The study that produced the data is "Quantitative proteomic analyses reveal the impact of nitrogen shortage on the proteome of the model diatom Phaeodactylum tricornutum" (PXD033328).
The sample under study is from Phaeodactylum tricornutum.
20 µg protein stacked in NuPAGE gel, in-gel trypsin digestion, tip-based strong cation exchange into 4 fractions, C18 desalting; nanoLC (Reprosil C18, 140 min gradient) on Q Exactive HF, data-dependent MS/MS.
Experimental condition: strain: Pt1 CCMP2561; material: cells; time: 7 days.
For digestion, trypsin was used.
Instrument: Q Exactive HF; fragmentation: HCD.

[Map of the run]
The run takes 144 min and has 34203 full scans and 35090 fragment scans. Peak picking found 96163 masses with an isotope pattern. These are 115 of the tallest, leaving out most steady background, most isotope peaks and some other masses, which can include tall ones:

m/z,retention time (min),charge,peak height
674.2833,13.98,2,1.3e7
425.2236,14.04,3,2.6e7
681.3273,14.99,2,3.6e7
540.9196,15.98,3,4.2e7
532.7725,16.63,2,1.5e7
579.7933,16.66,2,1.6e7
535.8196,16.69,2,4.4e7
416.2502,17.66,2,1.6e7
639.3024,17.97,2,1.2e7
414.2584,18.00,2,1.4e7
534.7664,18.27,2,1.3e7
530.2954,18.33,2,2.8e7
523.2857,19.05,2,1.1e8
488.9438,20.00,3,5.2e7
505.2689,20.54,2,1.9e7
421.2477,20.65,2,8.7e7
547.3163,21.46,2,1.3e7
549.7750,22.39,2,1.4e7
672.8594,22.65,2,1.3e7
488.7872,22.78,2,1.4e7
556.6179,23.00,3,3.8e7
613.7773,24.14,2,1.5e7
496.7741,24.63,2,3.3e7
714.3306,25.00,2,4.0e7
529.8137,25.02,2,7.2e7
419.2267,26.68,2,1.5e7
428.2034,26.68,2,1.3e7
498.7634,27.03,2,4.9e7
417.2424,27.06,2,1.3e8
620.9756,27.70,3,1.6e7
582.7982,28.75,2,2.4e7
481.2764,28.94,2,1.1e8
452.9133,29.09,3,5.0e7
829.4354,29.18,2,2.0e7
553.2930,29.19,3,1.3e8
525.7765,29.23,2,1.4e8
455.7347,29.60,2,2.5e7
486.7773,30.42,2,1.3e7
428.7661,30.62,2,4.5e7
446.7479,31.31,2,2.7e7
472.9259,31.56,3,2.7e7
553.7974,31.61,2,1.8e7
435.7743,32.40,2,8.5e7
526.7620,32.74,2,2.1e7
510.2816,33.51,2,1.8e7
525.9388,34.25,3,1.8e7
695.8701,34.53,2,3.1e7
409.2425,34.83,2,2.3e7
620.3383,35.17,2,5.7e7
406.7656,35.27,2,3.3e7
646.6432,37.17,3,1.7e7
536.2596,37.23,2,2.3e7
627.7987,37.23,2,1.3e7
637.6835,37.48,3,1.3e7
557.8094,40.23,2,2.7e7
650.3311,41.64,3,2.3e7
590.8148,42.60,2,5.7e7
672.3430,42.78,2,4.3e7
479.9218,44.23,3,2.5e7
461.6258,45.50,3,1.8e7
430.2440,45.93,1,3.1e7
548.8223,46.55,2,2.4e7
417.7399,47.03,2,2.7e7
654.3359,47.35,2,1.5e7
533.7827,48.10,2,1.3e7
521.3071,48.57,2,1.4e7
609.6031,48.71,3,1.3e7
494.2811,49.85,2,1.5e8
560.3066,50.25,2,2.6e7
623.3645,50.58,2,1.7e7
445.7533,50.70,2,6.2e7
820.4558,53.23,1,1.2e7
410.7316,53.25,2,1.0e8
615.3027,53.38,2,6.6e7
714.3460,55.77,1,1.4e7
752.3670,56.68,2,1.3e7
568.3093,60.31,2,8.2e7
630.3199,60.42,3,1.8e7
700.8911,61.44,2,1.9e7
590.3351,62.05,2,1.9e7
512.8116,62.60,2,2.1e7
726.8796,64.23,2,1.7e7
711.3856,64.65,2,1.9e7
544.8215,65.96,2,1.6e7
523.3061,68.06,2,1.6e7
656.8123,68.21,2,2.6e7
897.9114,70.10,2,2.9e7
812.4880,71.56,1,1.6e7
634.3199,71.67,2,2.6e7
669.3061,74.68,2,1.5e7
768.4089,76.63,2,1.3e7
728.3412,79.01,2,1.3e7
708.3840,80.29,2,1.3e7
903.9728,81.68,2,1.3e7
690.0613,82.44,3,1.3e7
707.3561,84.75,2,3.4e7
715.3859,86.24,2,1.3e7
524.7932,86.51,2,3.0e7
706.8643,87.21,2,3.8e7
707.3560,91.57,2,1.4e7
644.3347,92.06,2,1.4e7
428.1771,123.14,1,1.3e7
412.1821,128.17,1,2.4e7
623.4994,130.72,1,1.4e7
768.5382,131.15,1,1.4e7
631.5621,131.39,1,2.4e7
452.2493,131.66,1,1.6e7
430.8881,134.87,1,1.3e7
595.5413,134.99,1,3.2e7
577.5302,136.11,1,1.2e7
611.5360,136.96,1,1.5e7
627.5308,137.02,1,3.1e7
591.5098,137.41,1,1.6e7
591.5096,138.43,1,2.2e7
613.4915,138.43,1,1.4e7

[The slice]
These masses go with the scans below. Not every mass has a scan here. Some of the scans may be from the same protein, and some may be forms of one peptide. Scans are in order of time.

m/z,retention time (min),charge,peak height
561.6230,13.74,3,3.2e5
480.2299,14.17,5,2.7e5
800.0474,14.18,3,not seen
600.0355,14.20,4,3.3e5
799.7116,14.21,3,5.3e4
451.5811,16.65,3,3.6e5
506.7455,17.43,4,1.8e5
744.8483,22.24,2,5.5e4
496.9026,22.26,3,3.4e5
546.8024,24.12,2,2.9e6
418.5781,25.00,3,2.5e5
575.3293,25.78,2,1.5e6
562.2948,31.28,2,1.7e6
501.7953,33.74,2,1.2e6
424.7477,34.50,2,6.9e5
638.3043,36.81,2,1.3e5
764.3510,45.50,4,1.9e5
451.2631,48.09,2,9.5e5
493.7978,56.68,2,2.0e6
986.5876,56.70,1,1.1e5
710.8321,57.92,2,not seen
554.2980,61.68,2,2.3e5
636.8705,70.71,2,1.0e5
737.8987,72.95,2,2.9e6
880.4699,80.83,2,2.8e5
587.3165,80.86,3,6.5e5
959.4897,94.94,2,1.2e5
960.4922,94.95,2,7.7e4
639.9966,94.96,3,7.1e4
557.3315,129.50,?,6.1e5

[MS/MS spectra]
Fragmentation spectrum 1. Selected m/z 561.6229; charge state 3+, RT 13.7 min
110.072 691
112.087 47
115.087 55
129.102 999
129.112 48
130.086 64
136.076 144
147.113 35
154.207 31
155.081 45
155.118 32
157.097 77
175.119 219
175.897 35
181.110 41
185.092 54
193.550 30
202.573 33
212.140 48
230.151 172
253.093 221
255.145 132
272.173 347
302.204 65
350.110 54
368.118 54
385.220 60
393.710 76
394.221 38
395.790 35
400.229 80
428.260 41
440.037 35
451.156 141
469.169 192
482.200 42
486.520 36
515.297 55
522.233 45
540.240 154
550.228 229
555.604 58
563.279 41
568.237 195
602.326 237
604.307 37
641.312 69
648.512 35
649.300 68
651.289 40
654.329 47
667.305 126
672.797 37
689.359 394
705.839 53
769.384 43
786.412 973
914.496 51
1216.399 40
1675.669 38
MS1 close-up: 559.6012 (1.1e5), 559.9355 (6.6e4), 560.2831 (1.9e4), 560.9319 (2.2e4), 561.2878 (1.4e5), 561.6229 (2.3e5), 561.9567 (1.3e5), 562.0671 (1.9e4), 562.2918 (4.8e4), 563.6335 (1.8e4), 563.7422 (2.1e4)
Suggested sequence: HDDTVVTKPSSGVSPR selected as M+1, probability 0.99
Matched peaks:
110.07 → H immonium
112.09 → R-NH3 immonium
129.10 → int. GV-CO
129.11 → R immonium
157.10 → int. GV
175.12 → y1
185.09 → int. PS
212.14 → int. TK-H2O
230.15 → int. TK
253.09 → b2
255.15 → y2-NH3
272.17 → y2
350.11 → b3-H2O
368.12 → b3
393.71 → y8 2+
451.16 → b4-H2O
469.17 → b4
515.30 → y5
540.24 → a5
550.23 → b5-H2O
568.24 → b5
602.33 → y6
649.30 → b6-H2O
667.31 → b6
689.36 → y7
705.84 → b14 2+
769.38 → y8-NH3
786.41 → y8
914.50 → y9

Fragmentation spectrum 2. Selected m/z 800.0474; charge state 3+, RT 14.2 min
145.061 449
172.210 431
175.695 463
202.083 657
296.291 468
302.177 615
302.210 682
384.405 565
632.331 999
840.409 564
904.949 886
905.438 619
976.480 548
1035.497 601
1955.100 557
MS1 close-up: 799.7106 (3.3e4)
Suggested sequence: SGGQC[Carbamidomethyl]VELTSDHKPSRPDEAAR selected as M+1, probability 0.60; else something else, probability 0.40
Matched peaks:
145.06 → b2
202.08 → b3
632.33 → y11 2+
904.95 → y16 2+

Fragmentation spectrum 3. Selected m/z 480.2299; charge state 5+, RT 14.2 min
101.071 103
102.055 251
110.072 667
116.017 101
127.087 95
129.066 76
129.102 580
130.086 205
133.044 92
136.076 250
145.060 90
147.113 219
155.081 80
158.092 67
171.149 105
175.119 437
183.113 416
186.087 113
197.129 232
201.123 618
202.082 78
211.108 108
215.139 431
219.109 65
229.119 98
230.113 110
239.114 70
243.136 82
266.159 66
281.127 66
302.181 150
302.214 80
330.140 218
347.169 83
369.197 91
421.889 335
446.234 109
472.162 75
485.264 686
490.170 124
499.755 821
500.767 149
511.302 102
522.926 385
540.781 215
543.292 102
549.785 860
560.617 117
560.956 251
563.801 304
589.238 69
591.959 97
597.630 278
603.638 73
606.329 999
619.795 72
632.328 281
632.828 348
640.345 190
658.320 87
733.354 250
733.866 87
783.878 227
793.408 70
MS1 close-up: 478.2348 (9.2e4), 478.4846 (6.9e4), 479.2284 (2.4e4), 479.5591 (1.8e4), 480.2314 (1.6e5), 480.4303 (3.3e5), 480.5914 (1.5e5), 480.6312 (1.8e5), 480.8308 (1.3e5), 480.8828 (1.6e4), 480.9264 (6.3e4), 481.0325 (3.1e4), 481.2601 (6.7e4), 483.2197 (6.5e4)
Suggested sequence: SGGQC[Carbamidomethyl]VELTSDHKPSRPDEAAR, probability 0.99
Matched peaks:
101.07 → Q immonium
102.06 → E immonium
110.07 → H immonium
133.04 → C(cam) immonium
145.06 → b2
158.09 → y1-NH3
175.12 → y1
202.08 → b3
330.14 → b4
421.89 → y11 3+
446.23 → y4
472.16 → b5-H2O
490.17 → b5
499.76 → y9 2+
522.93 → y14 3+
560.62 → y15 3+
563.80 → y10 2+
589.24 → b6
603.64 → y16 3+
632.33 → y11 2+
632.83 → y11 2+ M+1
658.32 → y6
733.35 → y13 2+
783.88 → y14 2+

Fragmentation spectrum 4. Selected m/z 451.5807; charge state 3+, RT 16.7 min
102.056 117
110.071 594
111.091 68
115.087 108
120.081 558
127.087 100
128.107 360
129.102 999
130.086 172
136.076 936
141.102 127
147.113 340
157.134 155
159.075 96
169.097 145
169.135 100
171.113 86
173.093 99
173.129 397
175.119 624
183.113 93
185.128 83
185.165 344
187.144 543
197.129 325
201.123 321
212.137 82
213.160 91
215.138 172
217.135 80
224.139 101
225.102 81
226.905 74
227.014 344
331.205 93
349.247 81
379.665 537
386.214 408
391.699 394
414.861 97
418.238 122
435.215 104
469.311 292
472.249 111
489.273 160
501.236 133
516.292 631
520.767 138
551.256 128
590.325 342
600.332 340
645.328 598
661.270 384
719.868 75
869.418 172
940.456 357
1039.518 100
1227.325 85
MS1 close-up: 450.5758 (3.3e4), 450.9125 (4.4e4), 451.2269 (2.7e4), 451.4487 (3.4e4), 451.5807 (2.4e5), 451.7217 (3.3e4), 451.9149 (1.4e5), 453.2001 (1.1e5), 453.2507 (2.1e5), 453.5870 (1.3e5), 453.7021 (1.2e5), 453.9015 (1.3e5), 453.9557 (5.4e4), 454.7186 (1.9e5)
Suggested sequence: VTIVASHEGQVGR, probability 0.99
Matched peaks:
102.06 → E immonium
110.07 → H immonium
173.13 → a2
175.12 → y1
183.11 → b2-H2O
201.12 → b2
331.21 → y3
391.70 → y7 2+
435.22 → y8 2+
516.29 → y5
645.33 → y6
869.42 → y8
940.46 → y9
1039.52 → y10

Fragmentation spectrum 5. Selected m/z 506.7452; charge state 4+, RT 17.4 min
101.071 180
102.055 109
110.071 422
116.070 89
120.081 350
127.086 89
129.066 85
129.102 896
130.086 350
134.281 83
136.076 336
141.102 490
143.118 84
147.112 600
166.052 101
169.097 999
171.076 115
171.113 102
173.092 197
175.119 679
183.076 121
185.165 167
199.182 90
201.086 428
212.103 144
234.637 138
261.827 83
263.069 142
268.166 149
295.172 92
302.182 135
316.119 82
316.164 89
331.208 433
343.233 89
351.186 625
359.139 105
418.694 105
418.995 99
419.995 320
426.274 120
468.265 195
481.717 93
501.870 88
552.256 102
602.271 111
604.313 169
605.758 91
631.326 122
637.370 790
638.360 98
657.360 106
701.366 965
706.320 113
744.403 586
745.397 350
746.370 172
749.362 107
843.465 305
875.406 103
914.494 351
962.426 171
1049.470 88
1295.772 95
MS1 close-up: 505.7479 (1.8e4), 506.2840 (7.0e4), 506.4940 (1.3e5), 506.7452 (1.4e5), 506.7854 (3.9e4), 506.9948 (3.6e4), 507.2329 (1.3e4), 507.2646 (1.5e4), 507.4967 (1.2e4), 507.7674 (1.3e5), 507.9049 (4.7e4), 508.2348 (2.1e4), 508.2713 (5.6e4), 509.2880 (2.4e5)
Suggested sequence: LKDM[Oxidation]LQQTSSEDYHGVR selected as M+1, probability 0.99
Matched peaks:
101.07 → Q immonium
102.06 → E immonium
110.07 → H immonium
136.08 → Y immonium
175.12 → y1
234.64 → y4 2+
316.16 → y5 2+
331.21 → y3
468.27 → y4
481.72 → y8 2+
631.33 → y5
745.40 → b6
746.37 → y6
875.41 → y7
962.43 → y8
1049.47 → y9

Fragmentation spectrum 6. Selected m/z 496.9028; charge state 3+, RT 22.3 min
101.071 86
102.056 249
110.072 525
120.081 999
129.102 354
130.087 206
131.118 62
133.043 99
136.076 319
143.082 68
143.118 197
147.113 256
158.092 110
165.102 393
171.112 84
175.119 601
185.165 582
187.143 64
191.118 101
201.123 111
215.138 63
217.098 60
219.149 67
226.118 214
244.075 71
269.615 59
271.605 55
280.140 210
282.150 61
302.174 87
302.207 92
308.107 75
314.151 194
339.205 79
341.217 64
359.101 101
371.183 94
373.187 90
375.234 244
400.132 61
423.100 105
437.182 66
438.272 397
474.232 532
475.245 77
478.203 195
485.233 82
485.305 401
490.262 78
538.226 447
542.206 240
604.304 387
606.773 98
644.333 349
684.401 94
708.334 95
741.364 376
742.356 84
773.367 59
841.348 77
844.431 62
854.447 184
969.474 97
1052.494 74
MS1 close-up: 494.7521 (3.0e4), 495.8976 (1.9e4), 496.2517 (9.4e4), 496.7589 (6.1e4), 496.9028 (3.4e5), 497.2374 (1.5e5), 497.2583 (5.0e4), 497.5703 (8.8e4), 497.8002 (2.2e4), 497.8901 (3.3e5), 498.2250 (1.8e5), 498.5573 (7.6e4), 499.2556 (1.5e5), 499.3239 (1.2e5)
Suggested sequence: VIC[Carbamidomethyl]M[Oxidation]DLHNDSLR, probability 0.99
Matched peaks:
110.07 → H immonium
133.04 → C(cam) immonium
158.09 → y1-NH3
175.12 → y1
185.17 → a2
371.18 → y6 2+
373.19 → b3
375.23 → y3
423.10 → int. C[Carbamidomethyl]M[Oxidation]D
490.26 → y4
604.30 → y5
741.36 → y6
854.45 → y7
969.47 → y8

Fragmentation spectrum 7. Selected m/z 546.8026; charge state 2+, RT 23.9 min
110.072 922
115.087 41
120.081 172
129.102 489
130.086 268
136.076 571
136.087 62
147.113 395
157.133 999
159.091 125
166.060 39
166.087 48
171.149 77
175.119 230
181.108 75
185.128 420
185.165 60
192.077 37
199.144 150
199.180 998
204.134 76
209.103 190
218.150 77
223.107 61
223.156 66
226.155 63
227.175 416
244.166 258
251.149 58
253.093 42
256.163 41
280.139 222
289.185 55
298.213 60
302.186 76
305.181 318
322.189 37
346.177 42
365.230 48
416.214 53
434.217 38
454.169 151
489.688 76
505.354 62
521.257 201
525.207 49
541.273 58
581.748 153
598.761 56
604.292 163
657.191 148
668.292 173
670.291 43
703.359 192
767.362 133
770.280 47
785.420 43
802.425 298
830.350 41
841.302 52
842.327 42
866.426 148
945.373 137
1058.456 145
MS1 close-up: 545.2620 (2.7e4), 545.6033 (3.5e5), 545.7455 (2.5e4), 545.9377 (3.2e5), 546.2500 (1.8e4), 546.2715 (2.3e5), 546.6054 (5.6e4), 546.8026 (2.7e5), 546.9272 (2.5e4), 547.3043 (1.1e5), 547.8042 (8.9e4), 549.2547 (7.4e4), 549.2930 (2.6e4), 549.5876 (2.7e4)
Suggested sequence: LIVVM[Oxidation]SETGK, probability 0.99
Matched peaks:
129.10 → y1-H2O
130.09 → y1-NH3
147.11 → y1
199.18 → a2
204.13 → y2
227.18 → b2
305.18 → y3
346.18 → int. VVM[Oxidation]
416.21 → y4-H2O
521.26 → y5
604.29 → y6-CH4SO
668.29 → y6
703.36 → y7-CH4SO
767.36 → y7
802.43 → y8-CH4SO
866.43 → y8

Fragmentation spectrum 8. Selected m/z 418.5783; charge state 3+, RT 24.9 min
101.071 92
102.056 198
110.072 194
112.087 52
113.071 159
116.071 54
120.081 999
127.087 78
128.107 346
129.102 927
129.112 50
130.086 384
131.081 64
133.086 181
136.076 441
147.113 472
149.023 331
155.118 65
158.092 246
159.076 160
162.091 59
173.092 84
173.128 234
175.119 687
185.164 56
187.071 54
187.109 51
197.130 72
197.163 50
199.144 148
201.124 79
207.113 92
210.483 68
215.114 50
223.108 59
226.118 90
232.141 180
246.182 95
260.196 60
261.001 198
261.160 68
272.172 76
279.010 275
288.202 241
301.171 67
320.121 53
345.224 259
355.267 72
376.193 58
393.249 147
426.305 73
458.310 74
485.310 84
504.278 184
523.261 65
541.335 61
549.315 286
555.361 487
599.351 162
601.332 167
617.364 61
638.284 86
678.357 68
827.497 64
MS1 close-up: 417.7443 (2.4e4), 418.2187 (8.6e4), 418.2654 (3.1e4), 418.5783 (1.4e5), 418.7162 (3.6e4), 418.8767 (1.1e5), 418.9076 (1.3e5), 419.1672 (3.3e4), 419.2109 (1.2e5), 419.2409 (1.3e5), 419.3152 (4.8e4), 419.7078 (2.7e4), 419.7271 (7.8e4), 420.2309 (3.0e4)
Suggested sequence: KLLADNGGPQIK, probability 0.90
Matched peaks:
101.07 → Q immonium
129.10 → y1-H2O
130.09 → y1-NH3
147.11 → y1
260.20 → y2
355.27 → b3
426.31 → b4
485.31 → y4
541.34 → b5
599.35 → y6

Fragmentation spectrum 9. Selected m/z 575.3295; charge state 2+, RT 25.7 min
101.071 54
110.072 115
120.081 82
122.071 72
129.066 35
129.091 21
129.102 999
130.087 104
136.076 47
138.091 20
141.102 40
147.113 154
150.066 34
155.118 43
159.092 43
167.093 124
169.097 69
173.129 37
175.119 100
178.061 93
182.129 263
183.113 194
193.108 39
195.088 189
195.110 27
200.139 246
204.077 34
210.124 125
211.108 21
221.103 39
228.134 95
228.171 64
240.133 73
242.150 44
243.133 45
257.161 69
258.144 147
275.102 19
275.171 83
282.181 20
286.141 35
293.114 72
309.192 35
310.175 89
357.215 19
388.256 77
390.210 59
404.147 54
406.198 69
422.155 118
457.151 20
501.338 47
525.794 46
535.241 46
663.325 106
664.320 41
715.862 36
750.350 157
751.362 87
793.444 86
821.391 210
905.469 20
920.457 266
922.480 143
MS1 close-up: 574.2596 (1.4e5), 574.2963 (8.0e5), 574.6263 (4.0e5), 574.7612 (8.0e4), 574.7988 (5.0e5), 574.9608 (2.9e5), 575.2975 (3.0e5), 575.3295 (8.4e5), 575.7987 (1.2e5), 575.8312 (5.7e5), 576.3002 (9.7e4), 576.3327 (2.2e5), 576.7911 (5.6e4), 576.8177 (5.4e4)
Suggested sequence: VKEYELLQK, probability 0.99
Matched peaks:
101.07 → Q immonium
129.10 → y1-H2O
130.09 → y1-NH3
136.08 → Y immonium
147.11 → y1
228.17 → b2
257.16 → y2-H2O
258.14 → y2-NH3
275.17 → y2
357.22 → b3
388.26 → y3
501.34 → y4
525.79 → y8 2+
793.44 → y6
905.47 → y7-NH3
922.48 → y7

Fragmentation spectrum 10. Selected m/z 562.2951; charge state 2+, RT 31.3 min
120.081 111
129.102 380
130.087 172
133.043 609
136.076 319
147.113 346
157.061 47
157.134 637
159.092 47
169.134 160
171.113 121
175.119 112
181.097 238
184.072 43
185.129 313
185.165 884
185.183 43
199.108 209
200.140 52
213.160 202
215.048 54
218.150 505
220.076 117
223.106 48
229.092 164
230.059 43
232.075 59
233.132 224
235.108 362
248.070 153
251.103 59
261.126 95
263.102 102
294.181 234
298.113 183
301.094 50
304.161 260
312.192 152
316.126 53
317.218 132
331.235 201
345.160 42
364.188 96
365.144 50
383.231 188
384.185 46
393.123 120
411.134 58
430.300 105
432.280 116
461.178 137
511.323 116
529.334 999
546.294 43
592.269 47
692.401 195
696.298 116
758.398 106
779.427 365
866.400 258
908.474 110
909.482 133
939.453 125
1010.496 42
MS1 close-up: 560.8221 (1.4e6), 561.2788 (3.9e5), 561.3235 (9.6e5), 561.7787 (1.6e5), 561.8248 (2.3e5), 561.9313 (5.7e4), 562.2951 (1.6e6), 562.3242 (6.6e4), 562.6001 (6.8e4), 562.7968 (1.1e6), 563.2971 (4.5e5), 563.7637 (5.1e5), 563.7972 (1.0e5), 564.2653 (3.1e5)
Suggested sequence: LAC[Carbamidomethyl]SYPTLAK, probability 0.99
Matched peaks:
129.10 → y1-H2O
130.09 → y1-NH3
133.04 → C(cam) immonium
136.08 → Y immonium
147.11 → y1
157.13 → a2
185.13 → b2
200.14 → y2-H2O
218.15 → y2
294.18 → int. PTL-H2O
312.19 → int. PTL
331.24 → y3
345.16 → b3
383.23 → int. PTLA
393.12 → int. C[Carbamidomethyl]SY-H2O
411.13 → int. C[Carbamidomethyl]SY
432.28 → y4
511.32 → y5-H2O
529.33 → y5
692.40 → y6
779.43 → y7
939.45 → y8
1010.50 → y9

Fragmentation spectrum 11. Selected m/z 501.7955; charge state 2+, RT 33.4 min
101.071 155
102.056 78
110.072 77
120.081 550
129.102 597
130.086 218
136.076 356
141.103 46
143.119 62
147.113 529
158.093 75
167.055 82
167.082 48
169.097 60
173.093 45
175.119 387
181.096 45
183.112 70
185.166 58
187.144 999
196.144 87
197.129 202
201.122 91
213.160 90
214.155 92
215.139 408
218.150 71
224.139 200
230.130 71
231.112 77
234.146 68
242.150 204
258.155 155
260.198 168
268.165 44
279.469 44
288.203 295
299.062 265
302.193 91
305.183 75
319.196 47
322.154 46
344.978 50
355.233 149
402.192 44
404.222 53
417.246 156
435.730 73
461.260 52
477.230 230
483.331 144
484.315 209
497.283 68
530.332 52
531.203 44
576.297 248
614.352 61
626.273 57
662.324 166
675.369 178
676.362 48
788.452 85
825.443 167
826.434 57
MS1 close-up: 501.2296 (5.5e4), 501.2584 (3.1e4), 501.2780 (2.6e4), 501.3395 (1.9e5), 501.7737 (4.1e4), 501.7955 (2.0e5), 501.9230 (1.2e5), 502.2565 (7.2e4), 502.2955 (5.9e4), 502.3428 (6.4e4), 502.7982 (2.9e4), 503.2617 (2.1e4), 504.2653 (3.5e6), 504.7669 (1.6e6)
Suggested sequence: TLIVVGDASK, probability 0.99
Matched peaks:
129.10 → y1-H2O
130.09 → y1-NH3
147.11 → y1
187.14 → a2
197.13 → b2-H2O
215.14 → b2
234.15 → y2
305.18 → y3
402.19 → y4-H2O
477.23 → y5
576.30 → y6
675.37 → y7
788.45 → y8

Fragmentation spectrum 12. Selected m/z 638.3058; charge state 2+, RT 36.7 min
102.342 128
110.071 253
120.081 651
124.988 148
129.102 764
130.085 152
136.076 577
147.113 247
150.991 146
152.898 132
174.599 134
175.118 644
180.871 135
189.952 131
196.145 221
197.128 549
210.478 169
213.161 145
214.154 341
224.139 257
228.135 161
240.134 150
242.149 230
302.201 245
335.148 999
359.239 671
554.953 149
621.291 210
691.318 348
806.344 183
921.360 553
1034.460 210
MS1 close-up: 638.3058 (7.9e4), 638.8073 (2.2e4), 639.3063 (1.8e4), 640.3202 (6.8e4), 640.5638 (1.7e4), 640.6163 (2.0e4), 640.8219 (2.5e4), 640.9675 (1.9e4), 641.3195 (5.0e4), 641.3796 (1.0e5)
Suggested sequence: QLIDDAGIDC[Carbamidomethyl]R, probability 0.99
Matched peaks:
175.12 → y1
214.15 → a2
224.14 → b2-H2O
242.15 → b2
335.15 → y2
691.32 → y6
806.34 → y7
1034.46 → y9

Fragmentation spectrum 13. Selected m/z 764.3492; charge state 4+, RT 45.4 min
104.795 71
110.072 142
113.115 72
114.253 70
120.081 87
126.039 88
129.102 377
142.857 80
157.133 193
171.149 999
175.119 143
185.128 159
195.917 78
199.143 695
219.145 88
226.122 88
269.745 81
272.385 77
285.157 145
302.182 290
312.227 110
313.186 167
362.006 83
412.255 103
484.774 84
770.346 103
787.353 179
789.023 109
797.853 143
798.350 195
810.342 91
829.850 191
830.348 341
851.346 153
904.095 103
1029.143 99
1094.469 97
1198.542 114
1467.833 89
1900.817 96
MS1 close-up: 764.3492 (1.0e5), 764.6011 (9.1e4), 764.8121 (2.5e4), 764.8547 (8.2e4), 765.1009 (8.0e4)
Suggested sequence: unknown

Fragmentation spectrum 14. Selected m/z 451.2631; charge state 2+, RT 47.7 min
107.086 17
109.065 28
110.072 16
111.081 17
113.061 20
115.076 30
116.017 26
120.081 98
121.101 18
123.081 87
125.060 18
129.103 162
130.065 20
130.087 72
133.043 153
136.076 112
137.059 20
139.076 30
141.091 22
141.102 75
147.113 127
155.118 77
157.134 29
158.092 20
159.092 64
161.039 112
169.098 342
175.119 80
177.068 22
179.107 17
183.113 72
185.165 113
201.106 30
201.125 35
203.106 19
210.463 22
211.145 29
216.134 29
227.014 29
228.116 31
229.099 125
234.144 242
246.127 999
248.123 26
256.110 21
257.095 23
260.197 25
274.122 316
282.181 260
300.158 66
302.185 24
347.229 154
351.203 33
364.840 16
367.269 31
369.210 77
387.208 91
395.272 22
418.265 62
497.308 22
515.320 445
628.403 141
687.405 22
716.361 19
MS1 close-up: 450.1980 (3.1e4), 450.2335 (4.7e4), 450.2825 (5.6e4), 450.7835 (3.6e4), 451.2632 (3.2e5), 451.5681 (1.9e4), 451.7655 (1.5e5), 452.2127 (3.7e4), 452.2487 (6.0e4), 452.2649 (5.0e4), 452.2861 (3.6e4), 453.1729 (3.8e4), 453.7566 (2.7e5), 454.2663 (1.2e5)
Suggested sequence: C[Carbamidomethyl]LIPAISK, probability 0.99
Matched peaks:
129.10 → y1-H2O
130.09 → y1-NH3
133.04 → a1
141.10 → int. PA-CO
147.11 → y1
169.10 → int. PA
201.13 → y4-NH3 2+
211.15 → int. IP
216.13 → y2-H2O
234.14 → y2
246.13 → a2
256.11 → b2-H2O
274.12 → b2
282.18 → int. IPA
347.23 → y3
387.21 → b3
418.27 → y4
497.31 → y5-H2O
515.32 → y5
628.40 → y6

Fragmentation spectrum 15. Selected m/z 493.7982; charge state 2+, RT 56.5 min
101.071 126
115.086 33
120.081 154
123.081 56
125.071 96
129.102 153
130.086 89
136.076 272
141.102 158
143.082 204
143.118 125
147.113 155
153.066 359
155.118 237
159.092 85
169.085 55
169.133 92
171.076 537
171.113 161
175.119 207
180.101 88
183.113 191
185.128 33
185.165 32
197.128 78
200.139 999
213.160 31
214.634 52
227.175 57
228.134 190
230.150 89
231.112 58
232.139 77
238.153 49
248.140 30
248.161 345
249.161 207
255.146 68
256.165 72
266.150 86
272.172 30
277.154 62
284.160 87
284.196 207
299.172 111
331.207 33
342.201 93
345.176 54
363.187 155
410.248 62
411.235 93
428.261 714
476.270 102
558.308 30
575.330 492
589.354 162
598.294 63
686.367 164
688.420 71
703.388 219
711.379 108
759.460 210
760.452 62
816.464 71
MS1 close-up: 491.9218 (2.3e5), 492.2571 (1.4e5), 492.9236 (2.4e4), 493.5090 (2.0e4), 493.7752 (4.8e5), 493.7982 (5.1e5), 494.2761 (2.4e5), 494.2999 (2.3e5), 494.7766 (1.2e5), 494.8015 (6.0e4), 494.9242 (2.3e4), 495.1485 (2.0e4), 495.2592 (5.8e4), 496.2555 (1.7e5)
Suggested sequence: NIAVLLDTK, probability 0.99
Matched peaks:
129.10 → y1-H2O
130.09 → y1-NH3
147.11 → y1
200.14 → a2
228.13 → b2
230.15 → y2-H2O
248.16 → y2
284.20 → int. IAV
299.17 → b3
342.20 → int. LLD
345.18 → y3-H2O
363.19 → y3
428.26 → y8-NH3 2+
476.27 → y4
589.35 → y5
688.42 → y6
759.46 → y7

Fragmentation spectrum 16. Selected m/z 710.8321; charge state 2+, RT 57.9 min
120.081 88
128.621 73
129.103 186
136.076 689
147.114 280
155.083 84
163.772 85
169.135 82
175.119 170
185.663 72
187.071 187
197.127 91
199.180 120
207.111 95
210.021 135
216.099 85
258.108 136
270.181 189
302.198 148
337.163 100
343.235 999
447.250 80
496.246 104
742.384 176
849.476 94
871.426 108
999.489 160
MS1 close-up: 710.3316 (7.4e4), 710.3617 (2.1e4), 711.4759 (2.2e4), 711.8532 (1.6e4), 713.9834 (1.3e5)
Suggested sequence: GEAYQEFVSAYR selected as M+1, probability 0.99
Matched peaks:
120.08 → F immonium
136.08 → Y immonium
175.12 → y1
187.07 → b2
258.11 → b3
496.25 → y4
742.38 → y6
871.43 → y7
999.49 → y8

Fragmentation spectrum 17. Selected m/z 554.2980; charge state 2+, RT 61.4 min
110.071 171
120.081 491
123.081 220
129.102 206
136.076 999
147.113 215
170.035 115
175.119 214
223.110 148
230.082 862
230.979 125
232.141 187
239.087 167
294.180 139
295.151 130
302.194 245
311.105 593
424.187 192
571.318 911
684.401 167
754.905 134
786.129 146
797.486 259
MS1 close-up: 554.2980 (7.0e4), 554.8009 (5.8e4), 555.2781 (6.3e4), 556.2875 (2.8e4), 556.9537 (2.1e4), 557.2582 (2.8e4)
Suggested sequence: YM[Oxidation]LIPLEGR, probability 0.99
Matched peaks:
136.08 → Y immonium
175.12 → y1
232.14 → y2
311.11 → b2
424.19 → b3
571.32 → y5
684.40 → y6
797.49 → y7

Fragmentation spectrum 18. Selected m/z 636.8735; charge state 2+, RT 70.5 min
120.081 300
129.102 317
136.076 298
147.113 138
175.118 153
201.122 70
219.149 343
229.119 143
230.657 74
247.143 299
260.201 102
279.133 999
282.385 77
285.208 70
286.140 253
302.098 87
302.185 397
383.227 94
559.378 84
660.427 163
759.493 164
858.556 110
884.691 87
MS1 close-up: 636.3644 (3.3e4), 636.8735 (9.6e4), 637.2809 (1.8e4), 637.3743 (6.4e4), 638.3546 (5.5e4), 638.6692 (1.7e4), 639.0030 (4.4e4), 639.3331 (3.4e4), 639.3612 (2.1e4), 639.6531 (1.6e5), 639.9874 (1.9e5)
Suggested sequence: LDGEVVTLSVIK, probability 0.99
Matched peaks:
129.10 → y1-H2O
147.11 → y1
201.12 → a2
229.12 → b2
260.20 → y2
286.14 → b3
302.10 → int. DGE
559.38 → y5
660.43 → y6
759.49 → y7
858.56 → y8

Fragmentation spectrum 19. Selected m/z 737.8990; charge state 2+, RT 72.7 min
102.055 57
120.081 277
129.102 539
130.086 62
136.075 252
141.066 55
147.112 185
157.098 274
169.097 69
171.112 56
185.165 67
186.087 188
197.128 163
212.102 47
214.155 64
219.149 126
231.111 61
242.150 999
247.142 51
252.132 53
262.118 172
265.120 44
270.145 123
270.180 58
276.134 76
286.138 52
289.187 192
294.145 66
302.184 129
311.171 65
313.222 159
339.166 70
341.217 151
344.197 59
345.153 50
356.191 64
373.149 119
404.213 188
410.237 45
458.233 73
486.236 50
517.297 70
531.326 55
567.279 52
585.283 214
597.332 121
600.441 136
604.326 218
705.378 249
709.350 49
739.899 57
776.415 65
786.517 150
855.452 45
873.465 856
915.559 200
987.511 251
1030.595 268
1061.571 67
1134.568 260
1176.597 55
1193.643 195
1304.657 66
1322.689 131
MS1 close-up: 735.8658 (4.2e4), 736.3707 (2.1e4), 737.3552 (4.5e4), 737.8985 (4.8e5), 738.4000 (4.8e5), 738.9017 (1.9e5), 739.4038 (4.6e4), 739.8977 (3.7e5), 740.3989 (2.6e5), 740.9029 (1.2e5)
Suggested sequence: AGLVFNPATSLDAAK, probability 0.99
Matched peaks:
120.08 → F immonium
129.10 → y1-H2O
130.09 → y1-NH3
147.11 → y1
169.10 → int. PA
171.11 → int. GL
212.10 → int. NP
214.16 → a3
219.15 → int. VF-CO
242.15 → b3
247.14 → int. VF
252.13 → int. PAT-H2O
262.12 → int. FN
270.15 → int. PAT
270.18 → int. GLV
289.19 → y3
313.22 → a4
341.22 → b4
404.21 → y4
517.30 → y5
585.28 → int. PATSLD
604.33 → y6
705.38 → y7
776.42 → y8
855.45 → y9-H2O
873.47 → y9
987.51 → y10
1134.57 → y11

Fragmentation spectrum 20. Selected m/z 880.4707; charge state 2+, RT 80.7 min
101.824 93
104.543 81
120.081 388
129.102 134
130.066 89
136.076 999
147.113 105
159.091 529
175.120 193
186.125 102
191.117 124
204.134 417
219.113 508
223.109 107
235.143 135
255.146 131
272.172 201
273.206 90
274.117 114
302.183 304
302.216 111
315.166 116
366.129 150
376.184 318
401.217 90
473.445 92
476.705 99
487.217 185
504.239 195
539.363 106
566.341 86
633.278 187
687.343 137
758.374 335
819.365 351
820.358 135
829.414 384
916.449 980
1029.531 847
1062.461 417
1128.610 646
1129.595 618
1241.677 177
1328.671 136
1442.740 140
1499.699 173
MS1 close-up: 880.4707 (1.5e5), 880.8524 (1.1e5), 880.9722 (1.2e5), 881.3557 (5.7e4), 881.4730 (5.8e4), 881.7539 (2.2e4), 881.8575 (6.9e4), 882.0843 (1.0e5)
Suggested sequence: AFVNSLVLSAATENAPR, probability 0.99
Matched peaks:
120.08 → F immonium
175.12 → y1
191.12 → a2
219.11 → b2
255.15 → y2-NH3
272.17 → y2
315.17 → int. NSL
687.34 → y6
758.37 → y7
829.41 → y8
916.45 → y9
1029.53 → y10
1128.61 → y11
1241.68 → y12
1442.74 → y14

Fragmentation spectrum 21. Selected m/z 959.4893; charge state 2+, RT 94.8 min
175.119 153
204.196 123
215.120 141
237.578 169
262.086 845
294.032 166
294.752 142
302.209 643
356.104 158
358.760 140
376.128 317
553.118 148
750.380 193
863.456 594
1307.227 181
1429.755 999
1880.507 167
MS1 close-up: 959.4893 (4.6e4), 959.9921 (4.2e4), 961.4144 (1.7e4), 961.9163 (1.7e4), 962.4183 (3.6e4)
Suggested sequence: NM[Oxidation]NLPGVVVDLPTFTER, probability 0.90
Matched peaks:
175.12 → y1
262.09 → b2
376.13 → b3
750.38 → y6
863.46 → y7
1429.76 → y13

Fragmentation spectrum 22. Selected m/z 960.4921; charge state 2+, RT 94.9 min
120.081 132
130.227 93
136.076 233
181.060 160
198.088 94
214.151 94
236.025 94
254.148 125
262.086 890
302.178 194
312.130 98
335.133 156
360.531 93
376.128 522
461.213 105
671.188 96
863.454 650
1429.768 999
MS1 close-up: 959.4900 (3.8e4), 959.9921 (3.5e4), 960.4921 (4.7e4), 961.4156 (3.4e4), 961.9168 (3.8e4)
Suggested sequence: NM[Oxidation]NLPGVVVDLPTFTER selected as M+2, probability 0.70; else something else, probability 0.30
Matched peaks:
120.08 → F immonium
198.09 → b2-CH4SO
254.15 → int. PGV
262.09 → b2
312.13 → b3-CH4SO
376.13 → b3
863.45 → y7
1429.77 → y13

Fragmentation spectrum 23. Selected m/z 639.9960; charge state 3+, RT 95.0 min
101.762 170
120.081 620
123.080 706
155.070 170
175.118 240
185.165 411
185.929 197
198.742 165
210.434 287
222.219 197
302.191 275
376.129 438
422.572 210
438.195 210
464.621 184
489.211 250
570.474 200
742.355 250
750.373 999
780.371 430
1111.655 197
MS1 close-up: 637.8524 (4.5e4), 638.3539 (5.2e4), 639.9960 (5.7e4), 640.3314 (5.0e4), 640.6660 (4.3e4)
The same neutral mass as scan 21, in a different charge state and at about the same time. Recurring here: scan 21's b3, y1 and y6.
Suggested sequence: NM[Oxidation]NLPGVVVDLPTFTER, probability 0.90
Matched peaks:
120.08 → F immonium
175.12 → y1
376.13 → b3
489.21 → b4
742.36 → b7
750.37 → y6

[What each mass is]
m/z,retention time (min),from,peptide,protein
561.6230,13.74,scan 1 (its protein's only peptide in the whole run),HDDTVVTKPSSGVSPR selected as M+1,Uncharacterized protein (B7FVC8) (rests on one peptide)
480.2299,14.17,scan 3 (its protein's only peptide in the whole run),SGGQC[Carbamidomethyl]VELTSDHKPSRPDEAAR,PPM-type phosphatase domain-containing protein (A0A8J9T827) (rests on one peptide)
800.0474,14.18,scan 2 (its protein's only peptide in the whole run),SGGQC[Carbamidomethyl]VELTSDHKPSRPDEAAR selected as M+1 (uncertain),"PPM-type phosphatase domain-containing protein (A0A8J9T827), if the peptide is right (rests on one peptide)"
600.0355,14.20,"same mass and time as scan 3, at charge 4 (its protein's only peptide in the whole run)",SGGQC[Carbamidomethyl]VELTSDHKPSRPDEAAR,PPM-type phosphatase domain-containing protein (A0A8J9T827) (rests on one peptide)
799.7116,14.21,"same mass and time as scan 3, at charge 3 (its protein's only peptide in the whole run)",SGGQC[Carbamidomethyl]VELTSDHKPSRPDEAAR,PPM-type phosphatase domain-containing protein (A0A8J9T827) (rests on one peptide)
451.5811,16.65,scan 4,VTIVASHEGQVGR,ribose-phosphate diphosphokinase (B7G1I1)
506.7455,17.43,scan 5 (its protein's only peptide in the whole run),LKDM[Oxidation]LQQTSSEDYHGVR selected as M+1,Cyclic nucleotide-binding domain-containing protein (A0A8J9SQF1) (rests on one peptide)
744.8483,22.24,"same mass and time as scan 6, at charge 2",VIC[Carbamidomethyl]M[Oxidation]DLHNDSLR,ribose-phosphate diphosphokinase (B7G1I1)
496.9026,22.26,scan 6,VIC[Carbamidomethyl]M[Oxidation]DLHNDSLR,ribose-phosphate diphosphokinase (B7G1I1)
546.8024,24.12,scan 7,LIVVM[Oxidation]SETGK,PK4a
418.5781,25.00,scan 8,KLLADNGGPQIK,PK4a
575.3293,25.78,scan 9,VKEYELLQK,"50S ribosomal protein L5, chloroplastic (A0A8J9SAR4)"
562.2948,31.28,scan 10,LAC[Carbamidomethyl]SYPTLAK,PK4a
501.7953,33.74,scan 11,TLIVVGDASK,Ketoreductase domain-containing protein (A0A8J9T1X4)
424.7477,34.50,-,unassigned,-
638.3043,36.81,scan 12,QLIDDAGIDC[Carbamidomethyl]R,Rpe
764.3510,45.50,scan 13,unassigned,-
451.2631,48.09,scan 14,C[Carbamidomethyl]LIPAISK,Ketoreductase domain-containing protein (A0A8J9T1X4)
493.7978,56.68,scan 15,NIAVLLDTK,PK4a
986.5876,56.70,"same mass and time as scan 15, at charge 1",NIAVLLDTK,PK4a
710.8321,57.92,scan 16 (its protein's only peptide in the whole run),GEAYQEFVSAYR selected as M+1,Uncharacterized protein (B7FVC8) (rests on one peptide)
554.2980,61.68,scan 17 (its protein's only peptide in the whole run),YM[Oxidation]LIPLEGR,Uncharacterized protein (A0A8J9X9R7) (rests on one peptide)
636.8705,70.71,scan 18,LDGEVVTLSVIK,PK4a
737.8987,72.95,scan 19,AGLVFNPATSLDAAK,Rpe
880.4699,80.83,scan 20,AFVNSLVLSAATENAPR,Ketoreductase domain-containing protein (A0A8J9T1X4)
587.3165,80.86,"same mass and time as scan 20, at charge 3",AFVNSLVLSAATENAPR,Ketoreductase domain-containing protein (A0A8J9T1X4)
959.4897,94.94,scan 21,NM[Oxidation]NLPGVVVDLPTFTER,PK4a
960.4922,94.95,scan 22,NM[Oxidation]NLPGVVVDLPTFTER selected as M+2 (uncertain),"PK4a, if the peptide is right"
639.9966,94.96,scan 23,NM[Oxidation]NLPGVVVDLPTFTER,PK4a
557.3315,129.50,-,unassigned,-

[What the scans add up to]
- Scans 1 and 16: 2 peptides of Uncharacterized protein (PHATRDRAFT_45033, B7FVC8). These scans cover residues 133-148 and 817-828 of its 865 residues.
- Scans 4 and 6: 2 peptides of ribose-phosphate diphosphokinase (PHATRDRAFT_4059, B7G1I1). These scans cover residues 117-128 and 154-166 of its 312 residues.
- Scans 7, 8, 10, 15, 18, 21 and 23: 6 peptides of Pyruvate kinase (PK4a, B7FZG0). These scans cover residues 11-22, 88-96, 135-144, 188-204, 237-248 and 412-421 of its 535 residues. Scan 22 may belong here too.
- Scans 11, 14 and 20: 3 peptides of Ketoreductase domain-containing protein (PTTT1_LOCUS12679, A0A8J9T1X4). These scans cover residues 62-71, 130-137 and 177-193 of its 269 residues.
- Scans 12 and 19: 2 peptides of Ribulose-phosphate 3-epimerase (Rpe, B7FRG3). These scans cover residues 148-162 and 198-208 of its 260 residues.